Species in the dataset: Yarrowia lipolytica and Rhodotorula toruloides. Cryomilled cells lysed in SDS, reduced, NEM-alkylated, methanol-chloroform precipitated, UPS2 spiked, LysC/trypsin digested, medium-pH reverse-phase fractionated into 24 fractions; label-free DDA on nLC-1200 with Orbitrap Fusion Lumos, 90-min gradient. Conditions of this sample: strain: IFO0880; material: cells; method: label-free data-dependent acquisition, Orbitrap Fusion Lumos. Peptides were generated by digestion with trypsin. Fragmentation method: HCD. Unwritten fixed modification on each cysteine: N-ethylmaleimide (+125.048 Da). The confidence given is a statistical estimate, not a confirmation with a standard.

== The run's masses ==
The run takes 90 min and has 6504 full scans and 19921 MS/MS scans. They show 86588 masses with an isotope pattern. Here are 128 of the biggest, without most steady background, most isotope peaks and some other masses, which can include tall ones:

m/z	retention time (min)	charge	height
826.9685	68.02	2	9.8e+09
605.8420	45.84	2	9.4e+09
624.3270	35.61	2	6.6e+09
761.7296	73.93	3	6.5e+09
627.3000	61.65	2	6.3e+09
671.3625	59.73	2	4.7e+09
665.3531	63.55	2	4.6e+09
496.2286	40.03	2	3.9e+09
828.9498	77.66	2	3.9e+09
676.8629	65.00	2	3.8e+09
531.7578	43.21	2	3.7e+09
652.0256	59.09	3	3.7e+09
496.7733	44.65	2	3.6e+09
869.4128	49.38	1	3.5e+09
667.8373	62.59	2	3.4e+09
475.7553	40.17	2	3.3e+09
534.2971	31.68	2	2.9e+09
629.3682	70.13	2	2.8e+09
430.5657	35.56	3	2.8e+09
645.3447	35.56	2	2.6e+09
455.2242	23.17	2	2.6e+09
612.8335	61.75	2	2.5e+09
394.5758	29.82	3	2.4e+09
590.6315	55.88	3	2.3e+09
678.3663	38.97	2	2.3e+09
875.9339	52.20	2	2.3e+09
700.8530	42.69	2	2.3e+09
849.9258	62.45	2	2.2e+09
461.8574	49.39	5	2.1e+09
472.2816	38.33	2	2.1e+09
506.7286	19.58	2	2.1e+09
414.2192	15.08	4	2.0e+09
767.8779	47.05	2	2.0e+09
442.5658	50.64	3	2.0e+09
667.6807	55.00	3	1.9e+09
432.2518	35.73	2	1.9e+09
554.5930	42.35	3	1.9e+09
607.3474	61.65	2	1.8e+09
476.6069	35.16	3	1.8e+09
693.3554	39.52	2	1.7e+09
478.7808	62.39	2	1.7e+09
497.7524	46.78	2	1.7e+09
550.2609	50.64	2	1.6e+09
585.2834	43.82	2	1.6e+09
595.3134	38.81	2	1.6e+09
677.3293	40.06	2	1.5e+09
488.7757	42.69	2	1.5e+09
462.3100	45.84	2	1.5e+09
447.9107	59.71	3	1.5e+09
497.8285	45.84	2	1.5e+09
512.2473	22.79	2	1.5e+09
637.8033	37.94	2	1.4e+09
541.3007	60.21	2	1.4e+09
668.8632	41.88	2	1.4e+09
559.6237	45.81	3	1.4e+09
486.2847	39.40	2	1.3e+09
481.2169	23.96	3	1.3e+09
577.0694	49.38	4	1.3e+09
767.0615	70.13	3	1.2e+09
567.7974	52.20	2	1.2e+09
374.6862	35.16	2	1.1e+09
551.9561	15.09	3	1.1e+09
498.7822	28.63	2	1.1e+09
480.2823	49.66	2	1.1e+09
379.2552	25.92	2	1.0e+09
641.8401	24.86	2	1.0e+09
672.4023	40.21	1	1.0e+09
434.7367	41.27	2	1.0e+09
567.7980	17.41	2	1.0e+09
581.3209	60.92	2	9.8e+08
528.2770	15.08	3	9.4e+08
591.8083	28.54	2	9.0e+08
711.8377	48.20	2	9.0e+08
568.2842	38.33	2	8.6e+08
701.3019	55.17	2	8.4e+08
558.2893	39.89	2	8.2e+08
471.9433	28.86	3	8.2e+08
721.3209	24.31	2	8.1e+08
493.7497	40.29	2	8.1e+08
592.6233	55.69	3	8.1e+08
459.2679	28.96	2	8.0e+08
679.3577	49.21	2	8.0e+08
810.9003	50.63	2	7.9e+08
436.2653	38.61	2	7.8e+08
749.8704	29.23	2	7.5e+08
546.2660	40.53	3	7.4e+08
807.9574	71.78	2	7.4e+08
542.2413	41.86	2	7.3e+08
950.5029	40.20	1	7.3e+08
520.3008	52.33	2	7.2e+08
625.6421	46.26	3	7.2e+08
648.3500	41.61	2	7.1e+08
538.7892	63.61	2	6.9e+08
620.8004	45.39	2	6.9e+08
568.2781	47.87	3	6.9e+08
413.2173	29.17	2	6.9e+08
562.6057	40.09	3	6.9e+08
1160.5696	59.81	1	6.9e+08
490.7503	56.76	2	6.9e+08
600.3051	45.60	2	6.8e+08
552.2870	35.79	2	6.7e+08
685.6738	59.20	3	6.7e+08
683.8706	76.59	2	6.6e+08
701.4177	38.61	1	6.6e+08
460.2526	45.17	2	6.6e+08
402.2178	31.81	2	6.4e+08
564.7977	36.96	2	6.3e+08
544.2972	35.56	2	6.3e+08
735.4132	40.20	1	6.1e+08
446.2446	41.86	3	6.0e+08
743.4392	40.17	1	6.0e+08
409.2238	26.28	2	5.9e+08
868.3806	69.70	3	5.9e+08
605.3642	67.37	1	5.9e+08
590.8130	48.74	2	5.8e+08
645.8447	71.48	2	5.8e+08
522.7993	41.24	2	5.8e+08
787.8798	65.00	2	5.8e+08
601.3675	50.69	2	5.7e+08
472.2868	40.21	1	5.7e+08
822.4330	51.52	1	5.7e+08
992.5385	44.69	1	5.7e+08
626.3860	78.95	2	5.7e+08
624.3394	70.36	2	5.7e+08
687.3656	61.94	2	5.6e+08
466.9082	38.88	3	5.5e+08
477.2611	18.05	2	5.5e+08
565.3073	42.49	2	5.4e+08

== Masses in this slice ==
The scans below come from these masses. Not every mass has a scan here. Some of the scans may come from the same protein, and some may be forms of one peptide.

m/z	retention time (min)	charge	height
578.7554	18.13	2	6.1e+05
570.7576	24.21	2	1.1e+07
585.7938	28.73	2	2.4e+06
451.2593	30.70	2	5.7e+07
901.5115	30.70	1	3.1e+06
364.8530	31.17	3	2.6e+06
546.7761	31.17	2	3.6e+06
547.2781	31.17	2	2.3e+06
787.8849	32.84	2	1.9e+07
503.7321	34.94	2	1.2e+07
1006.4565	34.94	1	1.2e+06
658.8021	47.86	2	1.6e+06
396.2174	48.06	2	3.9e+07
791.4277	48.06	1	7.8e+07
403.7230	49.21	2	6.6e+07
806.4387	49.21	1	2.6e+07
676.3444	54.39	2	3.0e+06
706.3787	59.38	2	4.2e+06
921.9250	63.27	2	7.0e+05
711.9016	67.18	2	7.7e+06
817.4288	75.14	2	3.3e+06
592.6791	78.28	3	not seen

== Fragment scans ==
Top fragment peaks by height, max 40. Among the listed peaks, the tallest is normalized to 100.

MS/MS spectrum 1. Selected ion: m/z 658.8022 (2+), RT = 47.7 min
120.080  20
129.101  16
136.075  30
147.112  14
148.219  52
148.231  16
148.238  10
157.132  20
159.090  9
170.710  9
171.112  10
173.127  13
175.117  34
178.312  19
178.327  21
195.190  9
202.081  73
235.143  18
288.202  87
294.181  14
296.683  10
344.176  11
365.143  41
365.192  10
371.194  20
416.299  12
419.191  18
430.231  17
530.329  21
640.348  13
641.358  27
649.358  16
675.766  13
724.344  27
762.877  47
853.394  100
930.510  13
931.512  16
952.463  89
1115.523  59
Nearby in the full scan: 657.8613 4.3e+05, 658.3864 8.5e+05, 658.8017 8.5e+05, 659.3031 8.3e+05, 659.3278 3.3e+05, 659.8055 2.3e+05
Top hit: SNYVEEDSVFK
How sure: firm
Other possibilities: none
From: Vacuolar protein sorting-associated protein (AAT19DRAFT_12350, A0A2T0AFZ5)
Assigned peaks: y1 +K = 147.112, y2 +F = 294.181, y6 = 724.344, y7 +E = 853.394, y8 +V = 952.463, y9 +Y = 1115.523, b2 +SN = 202.081, b3 +Y = 365.143, y1-H2O = 129.101, immonium F = 120.080, immonium Y = 136.075

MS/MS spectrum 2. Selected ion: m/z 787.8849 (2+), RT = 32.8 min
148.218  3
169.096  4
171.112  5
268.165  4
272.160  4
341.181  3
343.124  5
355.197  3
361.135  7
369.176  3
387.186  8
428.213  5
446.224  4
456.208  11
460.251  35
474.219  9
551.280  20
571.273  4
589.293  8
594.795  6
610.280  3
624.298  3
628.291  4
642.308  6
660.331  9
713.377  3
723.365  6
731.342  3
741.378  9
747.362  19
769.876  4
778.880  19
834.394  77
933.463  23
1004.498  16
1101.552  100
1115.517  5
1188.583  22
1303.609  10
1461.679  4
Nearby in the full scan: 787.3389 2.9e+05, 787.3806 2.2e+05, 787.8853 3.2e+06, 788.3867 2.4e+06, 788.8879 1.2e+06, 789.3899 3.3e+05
Top hit: IGTDSPAVSSAEPSTR
How sure: firm
Other possibilities: none
From: FGENESH: predicted gene_12.17 protein (FGENESH: predicted gene_12.17, A0A0K3CS42)
Assigned peaks: y4 = 460.251, y5 +E = 589.293, y6 +A = 660.331, y7 +S = 747.362, y8 +S = 834.394, y9 +V = 933.463, y10 +A = 1004.498, y11 +P = 1101.552, y11++ = 551.280, y12 +S = 1188.583, y12++ = 594.795, y13 +D = 1303.609, y15 +GT = 1461.679, y15++ = 731.342, b2 +IG = 171.112, b3 +T = 272.160, b4 +D = 387.186, b5 +S = 474.219, b6 +P = 571.273, b7 +A = 642.308, b8 +V = 741.378, b12 = 1115.517, b4-H2O = 369.176, b5-H2O = 456.208, b7-H2O = 624.298, b8-H2O = 723.365, a5 = 446.224, a8 = 713.377, precursor-H2O++ = 778.880, internal PA = 169.096, internal PAV = 268.165, internal SPAV = 355.197, internal GTDS = 361.135

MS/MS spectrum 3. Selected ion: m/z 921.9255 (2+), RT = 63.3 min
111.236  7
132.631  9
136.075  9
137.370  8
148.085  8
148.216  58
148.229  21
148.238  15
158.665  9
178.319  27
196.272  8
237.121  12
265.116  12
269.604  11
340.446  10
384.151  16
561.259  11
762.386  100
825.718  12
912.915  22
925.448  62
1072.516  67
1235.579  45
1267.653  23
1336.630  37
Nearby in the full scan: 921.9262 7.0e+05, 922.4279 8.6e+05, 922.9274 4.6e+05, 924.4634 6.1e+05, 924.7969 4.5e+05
Top hit: YTGGQTYFYPSFNAAR
How sure: good
Other possibilities: none
From: WW domain-containing protein (Rt10032_c03g1233, A0A511KBB0)
Assigned peaks: y7 = 762.386, y8 +Y = 925.448, y9 +F = 1072.516, y10 +Y = 1235.579, y11 +T = 1336.630, b2 +YT = 265.116, a2 = 237.121, precursor-H2O++ = 912.915, immonium Y = 136.075

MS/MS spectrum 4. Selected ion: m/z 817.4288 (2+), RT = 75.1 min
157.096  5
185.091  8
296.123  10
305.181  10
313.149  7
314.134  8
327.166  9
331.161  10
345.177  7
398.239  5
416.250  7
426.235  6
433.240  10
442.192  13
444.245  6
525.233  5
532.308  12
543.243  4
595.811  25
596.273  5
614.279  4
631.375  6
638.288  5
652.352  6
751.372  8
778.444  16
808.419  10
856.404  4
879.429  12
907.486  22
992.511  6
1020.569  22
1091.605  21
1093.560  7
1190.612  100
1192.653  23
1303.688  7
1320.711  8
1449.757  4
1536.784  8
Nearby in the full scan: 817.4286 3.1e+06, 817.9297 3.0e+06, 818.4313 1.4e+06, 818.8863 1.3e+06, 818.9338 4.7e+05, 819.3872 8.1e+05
Top hit: VSGSLPTLQLNFSDR
How sure: firm
Other possibilities: none
From: Vacuolar protein sorting-associated protein (AAT19DRAFT_12350, A0A2T0AFZ5)
Assigned peaks: y5 = 638.288, y6 +L = 751.372, y7 +Q = 879.429, y8 +L = 992.511, y9 +T = 1093.560, y10 +P = 1190.612, y10++ = 595.811, y11 +L = 1303.688, y11++ = 652.352, b4 = 331.161, b5 +L = 444.245, b4-H2O = 313.149, b5-H2O = 426.235, a5 = 416.250, precursor-H2O++ = 808.419, internal SGSL = 345.177

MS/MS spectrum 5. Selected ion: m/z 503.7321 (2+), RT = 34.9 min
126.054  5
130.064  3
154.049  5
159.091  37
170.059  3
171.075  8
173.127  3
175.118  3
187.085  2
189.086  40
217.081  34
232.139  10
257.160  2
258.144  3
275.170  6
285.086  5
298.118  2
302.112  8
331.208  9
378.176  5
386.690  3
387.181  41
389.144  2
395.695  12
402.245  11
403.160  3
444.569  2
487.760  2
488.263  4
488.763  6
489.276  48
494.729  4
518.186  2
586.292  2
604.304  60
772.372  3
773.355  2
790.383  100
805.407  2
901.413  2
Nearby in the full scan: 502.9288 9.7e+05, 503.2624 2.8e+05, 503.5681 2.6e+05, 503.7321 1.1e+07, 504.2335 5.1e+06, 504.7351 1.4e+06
Top hit: SEWDSAVGR
How sure: firm
Other possibilities: none
From: WW domain-containing protein (Rt10032_c03g1233, A0A511KBB0)
Assigned peaks: y1 +R = 175.118, y2 +G = 232.139, y3 +V = 331.208, y4 +A = 402.245, y5 +S = 489.276, y6 +D = 604.304, y7 +W = 790.383, y7++ = 395.695, b2 +SE = 217.081, b3 +W = 403.160, b4 +D = 518.186, y6-H2O = 586.292, y7-H2O = 772.372, y7-NH3 = 773.355, y7-H2O++ = 386.690, y7-NH3++ = 387.181, y8-H2O = 901.413, a2 = 189.086, precursor-H2O++ = 494.729, internal SAV = 258.144, internal WD = 302.112, internal WDS = 389.144, immonium W = 159.091

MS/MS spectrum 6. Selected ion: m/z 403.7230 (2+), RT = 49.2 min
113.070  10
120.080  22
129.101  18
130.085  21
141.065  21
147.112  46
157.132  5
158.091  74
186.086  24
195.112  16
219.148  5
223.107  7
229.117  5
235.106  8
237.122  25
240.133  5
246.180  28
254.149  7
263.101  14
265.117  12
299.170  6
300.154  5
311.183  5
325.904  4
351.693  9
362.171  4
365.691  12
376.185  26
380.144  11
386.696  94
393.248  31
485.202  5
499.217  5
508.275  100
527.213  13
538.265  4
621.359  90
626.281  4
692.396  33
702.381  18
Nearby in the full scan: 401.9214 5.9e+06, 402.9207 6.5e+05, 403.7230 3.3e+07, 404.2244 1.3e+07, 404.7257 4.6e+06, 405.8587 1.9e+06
Top hit: NALDFVK
How sure: firm
Other possibilities: none
From: thioredoxin-dependent peroxiredoxin (RHTO0S_05e01266g, A0A061AT10)
Assigned peaks: y1 +K = 147.112, y2 +V = 246.180, y3 +F = 393.248, y4 +D = 508.275, y5 +L = 621.359, y5++ = 311.183, y6 +A = 692.396, b2 +NA = 186.086, b3 +L = 299.170, y1-H2O = 129.101, y1-NH3 = 130.085, a2 = 158.091, internal LD = 229.117, internal DF-CO = 235.106, internal DF = 263.101, internal ALD = 300.154, internal DFV = 362.171, internal LDF = 376.185, immonium F = 120.080

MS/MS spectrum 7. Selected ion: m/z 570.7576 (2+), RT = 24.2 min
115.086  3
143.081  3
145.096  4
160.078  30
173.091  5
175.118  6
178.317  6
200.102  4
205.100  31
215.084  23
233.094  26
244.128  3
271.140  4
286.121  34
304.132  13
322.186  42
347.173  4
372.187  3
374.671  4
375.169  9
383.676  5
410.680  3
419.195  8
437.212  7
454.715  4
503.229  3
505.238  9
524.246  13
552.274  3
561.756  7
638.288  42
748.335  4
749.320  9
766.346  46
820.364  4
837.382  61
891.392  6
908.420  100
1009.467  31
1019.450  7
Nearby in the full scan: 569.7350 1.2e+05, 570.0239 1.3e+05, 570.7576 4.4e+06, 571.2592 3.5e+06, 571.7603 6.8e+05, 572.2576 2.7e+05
Top hit: MTAAQNSDFR
How sure: firm
Other possibilities: none
From: Vacuolar protein sorting-associated protein (AAT19DRAFT_12350, A0A2T0AFZ5)
Assigned peaks: y1 +R = 175.118, y2 +F = 322.186, y3 +D = 437.212, y4 +S = 524.246, y5 +N = 638.288, y6 +Q = 766.346, y6++ = 383.676, y7 +A = 837.382, y7++ = 419.195, y8 +A = 908.420, y8++ = 454.715, y9 +T = 1009.467, y9++ = 505.238, b2 +MT = 233.094, b3 +A = 304.132, b4 +A = 375.169, b5 +Q = 503.229, y6-H2O = 748.335, y6-NH3 = 749.320, y6-H2O++ = 374.671, y7-NH3 = 820.364, y7-NH3++ = 410.680, y8-NH3 = 891.392, b2-H2O = 215.084, b3-H2O = 286.121, a2 = 205.100, a4 = 347.173, precursor-H2O++ = 561.756, internal AA-CO = 115.086, internal AA = 143.081, internal TA-CO = 145.096, internal TA = 173.091, internal AQ = 200.102, internal TAA = 244.128, internal AAQ = 271.140, internal TAAQ = 372.187

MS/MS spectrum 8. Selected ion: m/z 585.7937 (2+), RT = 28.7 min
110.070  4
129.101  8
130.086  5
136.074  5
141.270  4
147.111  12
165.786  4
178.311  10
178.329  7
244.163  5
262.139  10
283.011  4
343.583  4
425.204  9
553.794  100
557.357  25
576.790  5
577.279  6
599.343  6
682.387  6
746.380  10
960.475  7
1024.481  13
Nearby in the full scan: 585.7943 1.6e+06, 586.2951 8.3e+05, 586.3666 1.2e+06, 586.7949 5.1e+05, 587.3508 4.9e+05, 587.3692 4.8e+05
Top hit: RLESLM[Oxidation]YDK
How sure: fair
Other possibilities: none
From: Vacuolar protein sorting-associated protein (AAT19DRAFT_12350, A0A2T0AFZ5), if the peptide is right
Assigned peaks: y1 +K = 147.111, y2 +D = 262.139, y3 +Y = 425.204, b5 = 599.343, b6 +M[Oxidation] = 746.380, b8 +YD = 1024.481, y1-H2O = 129.101, y1-NH3 = 130.086, b6-CH4SO = 682.387, b8-CH4SO = 960.475, precursor-CH4SO++ = 553.794, precursor-H2O++ = 576.790, precursor-NH3++ = 577.279, immonium Y = 136.074

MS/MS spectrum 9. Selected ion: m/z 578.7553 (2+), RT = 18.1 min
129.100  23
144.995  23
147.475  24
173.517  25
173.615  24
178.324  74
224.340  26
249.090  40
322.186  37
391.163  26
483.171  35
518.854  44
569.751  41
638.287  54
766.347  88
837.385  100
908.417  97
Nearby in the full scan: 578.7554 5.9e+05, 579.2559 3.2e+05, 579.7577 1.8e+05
Compared with scan 7, the neutral mass is about 16.00 Da heavier. The peaks in common include that scan's y2, y5, y6, y7 and y8. Moved by the same mass: scan 7's b2 to 249.090, b4 to 391.163.
Top hit: M[Oxidation]TAAQNSDFR
How sure: firm
Other possibilities: none
From: Vacuolar protein sorting-associated protein (AAT19DRAFT_12350, A0A2T0AFZ5)
Assigned peaks: y2 +FR = 322.186, y5 +NSD = 638.287, y6 +Q = 766.347, y7 +A = 837.385, y8 +A = 908.417, b2 +M[Oxidation]T = 249.090, b4 +AA = 391.163, precursor-H2O++ = 569.751

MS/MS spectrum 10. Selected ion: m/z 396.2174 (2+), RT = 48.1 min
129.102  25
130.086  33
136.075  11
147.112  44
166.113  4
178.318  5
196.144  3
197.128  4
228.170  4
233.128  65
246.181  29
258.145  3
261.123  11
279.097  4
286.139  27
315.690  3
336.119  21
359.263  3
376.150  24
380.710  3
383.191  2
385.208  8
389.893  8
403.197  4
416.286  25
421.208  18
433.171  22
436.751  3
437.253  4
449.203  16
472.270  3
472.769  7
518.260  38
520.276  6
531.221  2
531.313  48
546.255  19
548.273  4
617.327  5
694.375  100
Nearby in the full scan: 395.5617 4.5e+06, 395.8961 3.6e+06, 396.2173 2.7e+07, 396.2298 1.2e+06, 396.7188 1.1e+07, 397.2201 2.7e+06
Top hit: PYDGLVK
How sure: firm
Other possibilities: none
From: BY PROTMAP: gi|472588555|gb|EMS26027.1| NADH dehydrogenase (Ubiquinone) 1 beta subcomplex 8 [Rhodosporidium toruloides NP11] gi|647396344|emb|CDR38440.1| RHTO0S03e09538g1_1 [Rhodosporidium toruloides] (FGENESH: predicted gene_1.478, A0A0K3C7I1)
Assigned peaks: y1 +K = 147.112, y2 +V = 246.181, y3 +L = 359.263, y4 +G = 416.286, y5 +D = 531.313, y6 +Y = 694.375, b2 +PY = 261.123, b3 +D = 376.150, b4 +G = 433.171, b5 +L = 546.255, y1-H2O = 129.102, y1-NH3 = 130.086, y2-H2O = 228.170, a2 = 233.128, a5 = 518.260, internal YD = 279.097, internal DGL = 286.139, internal YDG = 336.119, internal DGLV = 385.208, internal YDGL = 449.203, immonium Y = 136.075

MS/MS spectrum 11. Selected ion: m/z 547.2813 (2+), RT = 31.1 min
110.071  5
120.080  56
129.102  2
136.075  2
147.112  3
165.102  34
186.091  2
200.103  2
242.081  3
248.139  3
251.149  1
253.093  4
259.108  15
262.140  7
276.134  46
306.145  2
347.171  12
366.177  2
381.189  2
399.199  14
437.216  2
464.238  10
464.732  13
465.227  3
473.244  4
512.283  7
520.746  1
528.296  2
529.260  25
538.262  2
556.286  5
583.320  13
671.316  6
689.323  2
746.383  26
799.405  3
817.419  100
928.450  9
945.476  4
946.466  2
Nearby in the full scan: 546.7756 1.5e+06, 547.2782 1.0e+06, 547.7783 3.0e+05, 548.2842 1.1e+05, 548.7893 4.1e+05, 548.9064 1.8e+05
Top hit: FQAYALHDK isolated at M+1
How sure: good
Other possibilities: none
From: Vacuolar protein sorting-associated protein (AAT19DRAFT_12350, A0A2T0AFZ5)
Assigned peaks: y1 +K = 147.112, y2 +D = 262.140, y3 +H = 399.199, y4 +L = 512.283, y5 +A = 583.320, y6 +Y = 746.383, y7 +A = 817.419, y8 +Q = 945.476, y8++ = 473.244, b2 +FQ = 276.134, b3 +A = 347.171, y1-H2O = 129.102, y3-H2O = 381.189, y7-H2O = 799.405, y8-NH3 = 928.450, y8-H2O++ = 464.238, y8-NH3++ = 464.732, b2-NH3 = 259.108, a2 = 248.139, precursor-NH3++ = 538.262, internal QA = 200.103, internal LH = 251.149, internal HD = 253.093, internal AYA = 306.145, internal LHD = 366.177, internal ALHD = 437.216, immonium H = 110.071, immonium F = 120.080, immonium Y = 136.075

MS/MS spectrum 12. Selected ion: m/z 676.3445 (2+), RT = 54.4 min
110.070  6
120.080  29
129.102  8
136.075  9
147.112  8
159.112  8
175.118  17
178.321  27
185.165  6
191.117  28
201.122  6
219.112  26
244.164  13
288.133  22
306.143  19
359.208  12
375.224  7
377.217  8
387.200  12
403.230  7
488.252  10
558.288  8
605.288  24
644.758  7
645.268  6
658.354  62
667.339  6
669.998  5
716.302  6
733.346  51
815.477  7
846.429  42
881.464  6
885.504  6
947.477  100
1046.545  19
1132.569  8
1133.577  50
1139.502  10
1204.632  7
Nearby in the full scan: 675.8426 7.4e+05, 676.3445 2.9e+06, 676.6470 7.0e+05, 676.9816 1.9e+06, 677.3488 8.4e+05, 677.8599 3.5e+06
Top hit: FASVTIQSDLDR
How sure: firm
Other possibilities: none
From: BY PROTMAP: gi|342319290|gb|EGU11239.1| Sorting nexin-41 [Rhodotorula glutinis ATCC 204091] (FGENESH: predicted gene_1.770, A0A0K3C5G5)
Assigned peaks: y1 +R = 175.118, y3 +LD = 403.230, y5 +SD = 605.288, y6 +Q = 733.346, y7 +I = 846.429, y8 +T = 947.477, y9 +V = 1046.545, y10 +S = 1133.577, b2 +FA = 219.112, b3 +S = 306.143, y10-H2O++ = 558.288, b3-H2O = 288.133, b4-H2O = 387.200, b5-H2O = 488.252, a2 = 191.117, precursor-H2O++ = 667.339, internal VT = 201.122, immonium F = 120.080

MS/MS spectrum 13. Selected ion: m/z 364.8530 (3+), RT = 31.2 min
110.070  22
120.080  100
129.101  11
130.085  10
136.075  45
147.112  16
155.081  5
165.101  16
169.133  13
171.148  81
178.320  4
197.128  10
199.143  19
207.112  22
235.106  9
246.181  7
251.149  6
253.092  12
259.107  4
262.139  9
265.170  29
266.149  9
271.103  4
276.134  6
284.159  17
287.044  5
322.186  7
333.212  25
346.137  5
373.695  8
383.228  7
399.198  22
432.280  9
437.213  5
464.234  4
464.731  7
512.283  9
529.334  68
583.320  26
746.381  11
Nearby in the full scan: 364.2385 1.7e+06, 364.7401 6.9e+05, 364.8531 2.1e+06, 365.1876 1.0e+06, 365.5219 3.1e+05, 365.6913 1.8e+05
Top hit: FQAYALHDK
How sure: firm
Other possibilities: none
From: Vacuolar protein sorting-associated protein (AAT19DRAFT_12350, A0A2T0AFZ5)
Assigned peaks: y1 +K = 147.112, y2 +D = 262.139, y3 +H = 399.198, y4 +L = 512.283, y5 +A = 583.320, y6 +Y = 746.381, y6++ = 373.695, b2 +FQ = 276.134, y1-H2O = 129.101, y1-NH3 = 130.085, y8-H2O++ = 464.234, y8-NH3++ = 464.731, b2-NH3 = 259.107, internal AY-CO = 207.112, internal AY = 235.106, internal LH = 251.149, internal HD = 253.092, internal ALH = 322.186, internal ALHD = 437.213, immonium H = 110.070, immonium F = 120.080, immonium Y = 136.075

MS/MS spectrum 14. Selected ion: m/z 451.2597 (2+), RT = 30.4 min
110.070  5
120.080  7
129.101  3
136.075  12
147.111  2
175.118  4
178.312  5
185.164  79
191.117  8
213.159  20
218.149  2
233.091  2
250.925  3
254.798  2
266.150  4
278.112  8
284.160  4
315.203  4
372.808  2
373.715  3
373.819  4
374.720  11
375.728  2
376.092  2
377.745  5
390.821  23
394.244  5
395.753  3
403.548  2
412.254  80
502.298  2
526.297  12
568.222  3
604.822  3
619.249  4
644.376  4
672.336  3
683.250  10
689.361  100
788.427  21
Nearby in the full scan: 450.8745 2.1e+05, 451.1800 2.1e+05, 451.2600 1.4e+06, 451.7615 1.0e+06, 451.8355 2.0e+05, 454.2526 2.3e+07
Top hit: LVYNPPAK
How sure: firm
Other possibilities: none
From: quinol--cytochrome-c reductase (RHTO0S_01e16226g, A0A061AGC8)
Assigned peaks: y1 +K = 147.111, y2 +A = 218.149, y3 +P = 315.203, y4 +P = 412.254, y5 +N = 526.297, y6 +Y = 689.361, y7 +V = 788.427, b2 +LV = 213.159, y1-H2O = 129.101, y4-H2O = 394.244, y6-NH3 = 672.336, a2 = 185.164, internal PPA = 266.150, internal YN = 278.112, immonium Y = 136.075

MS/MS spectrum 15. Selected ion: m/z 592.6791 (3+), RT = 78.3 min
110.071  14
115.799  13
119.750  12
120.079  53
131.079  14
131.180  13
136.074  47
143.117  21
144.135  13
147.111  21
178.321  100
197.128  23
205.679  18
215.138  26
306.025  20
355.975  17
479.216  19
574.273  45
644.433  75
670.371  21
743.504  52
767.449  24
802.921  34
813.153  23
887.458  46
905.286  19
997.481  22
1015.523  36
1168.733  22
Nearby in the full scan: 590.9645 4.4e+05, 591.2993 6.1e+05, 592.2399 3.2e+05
Top hit: ELEVHPSLQVSAILLK
How sure: good
Other possibilities: none
From: Vacuolar protein sorting-associated protein (AAT19DRAFT_12350, A0A2T0AFZ5)
Assigned peaks: y1 +K = 147.111, y6 = 644.433, y7 +V = 743.504, y11 = 1168.733, y14++ +EVH = 767.449, b8-H2O = 887.458, b9-H2O = 1015.523, a2 = 215.138, immonium H = 110.071

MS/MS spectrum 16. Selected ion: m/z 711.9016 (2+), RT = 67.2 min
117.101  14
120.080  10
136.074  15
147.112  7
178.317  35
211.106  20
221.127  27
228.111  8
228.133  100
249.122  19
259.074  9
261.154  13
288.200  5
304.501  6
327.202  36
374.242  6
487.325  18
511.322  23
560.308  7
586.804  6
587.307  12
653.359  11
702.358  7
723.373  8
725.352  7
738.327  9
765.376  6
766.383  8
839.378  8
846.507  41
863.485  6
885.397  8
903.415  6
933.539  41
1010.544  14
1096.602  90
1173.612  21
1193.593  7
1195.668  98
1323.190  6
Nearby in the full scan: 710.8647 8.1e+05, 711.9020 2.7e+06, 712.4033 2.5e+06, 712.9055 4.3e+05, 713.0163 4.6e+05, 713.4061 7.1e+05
Top hit: VQVYSPYVLINK
How sure: firm
Other possibilities: none
From: Vacuolar protein sorting-associated protein (AAT19DRAFT_12350, A0A2T0AFZ5)
Assigned peaks: y1 +K = 147.112, y2 +N = 261.154, y3 +I = 374.242, y4 +L = 487.325, y7 +PYV = 846.507, y8 +S = 933.539, y9 +Y = 1096.602, y10 +V = 1195.668, b2 +VQ = 228.133, b3 +V = 327.202, y11-H2O++ = 653.359, b2-NH3 = 211.106, immonium Y = 136.074

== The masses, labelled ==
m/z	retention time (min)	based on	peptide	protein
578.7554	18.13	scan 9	M[Oxidation]TAAQNSDFR	Vacuolar protein sorting-associated protein (A0A2T0AFZ5)
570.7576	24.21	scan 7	MTAAQNSDFR	Vacuolar protein sorting-associated protein (A0A2T0AFZ5)
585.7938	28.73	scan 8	RLESLM[Oxidation]YDK (uncertain)	Vacuolar protein sorting-associated protein (A0A2T0AFZ5), if the peptide is right
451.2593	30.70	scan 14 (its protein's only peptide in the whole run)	LVYNPPAK	quinol--cytochrome-c reductase (A0A061AGC8) (rests on one peptide)
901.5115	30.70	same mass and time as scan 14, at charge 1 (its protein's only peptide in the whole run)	LVYNPPAK	quinol--cytochrome-c reductase (A0A061AGC8) (rests on one peptide)
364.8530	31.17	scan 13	FQAYALHDK	Vacuolar protein sorting-associated protein (A0A2T0AFZ5)
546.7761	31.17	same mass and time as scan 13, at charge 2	FQAYALHDK	Vacuolar protein sorting-associated protein (A0A2T0AFZ5)
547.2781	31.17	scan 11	FQAYALHDK isolated at M+1	Vacuolar protein sorting-associated protein (A0A2T0AFZ5)
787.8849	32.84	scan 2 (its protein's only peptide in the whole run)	IGTDSPAVSSAEPSTR	FGENESH: predicted gene_12.17 protein (A0A0K3CS42) (rests on one peptide)
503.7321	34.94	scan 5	SEWDSAVGR	WW domain-containing protein (A0A511KBB0)
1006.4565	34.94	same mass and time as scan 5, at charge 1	SEWDSAVGR	WW domain-containing protein (A0A511KBB0)
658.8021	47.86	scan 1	SNYVEEDSVFK	Vacuolar protein sorting-associated protein (A0A2T0AFZ5)
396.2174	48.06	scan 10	PYDGLVK	BY PROTMAP: gi|472588555|gb|EMS26027.1| NADH dehydrogenase (Ubiquinone) 1 beta subcomplex 8 [Rhodosporidium toruloides NP11] gi|647396344|emb|CDR38440.1| RHTO0S03e09538g1_1 [Rhodosporidium toruloides] (A0A0K3C7I1)
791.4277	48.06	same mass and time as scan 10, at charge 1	PYDGLVK	BY PROTMAP: gi|472588555|gb|EMS26027.1| NADH dehydrogenase (Ubiquinone) 1 beta subcomplex 8 [Rhodosporidium toruloides NP11] gi|647396344|emb|CDR38440.1| RHTO0S03e09538g1_1 [Rhodosporidium toruloides] (A0A0K3C7I1)
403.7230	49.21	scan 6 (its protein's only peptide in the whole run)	NALDFVK	thioredoxin-dependent peroxiredoxin (A0A061AT10) (rests on one peptide)
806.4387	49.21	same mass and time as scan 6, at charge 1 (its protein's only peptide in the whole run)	NALDFVK	thioredoxin-dependent peroxiredoxin (A0A061AT10) (rests on one peptide)
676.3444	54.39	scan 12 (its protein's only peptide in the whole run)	FASVTIQSDLDR	BY PROTMAP: gi|342319290|gb|EGU11239.1| Sorting nexin-41 [Rhodotorula glutinis ATCC 204091] (A0A0K3C5G5) (rests on one peptide)
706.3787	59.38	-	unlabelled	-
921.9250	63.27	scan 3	YTGGQTYFYPSFNAAR	WW domain-containing protein (A0A511KBB0)
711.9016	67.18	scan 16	VQVYSPYVLINK	Vacuolar protein sorting-associated protein (A0A2T0AFZ5)
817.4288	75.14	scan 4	VSGSLPTLQLNFSDR	Vacuolar protein sorting-associated protein (A0A2T0AFZ5)
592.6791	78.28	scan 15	ELEVHPSLQVSAILLK	Vacuolar protein sorting-associated protein (A0A2T0AFZ5)

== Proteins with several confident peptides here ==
- Scans 1, 4, 7, 9, 11, 13, 15 and 16: 6 peptides of Vacuolar protein sorting-associated protein (AAT19DRAFT_12350, A0A2T0AFZ5). These scans cover residues 841-855, 1017-1026, 2146-2154, 2278-2289, 2605-2615 and 2724-2739 of its 3211 residues. Scan 8 may belong here too.
- Scans 3 and 5: 2 peptides of WW domain-containing protein (Rt10032_c03g1233, A0A511KBB0). These scans cover residues 17-25 and 667-682 of its 1059 residues.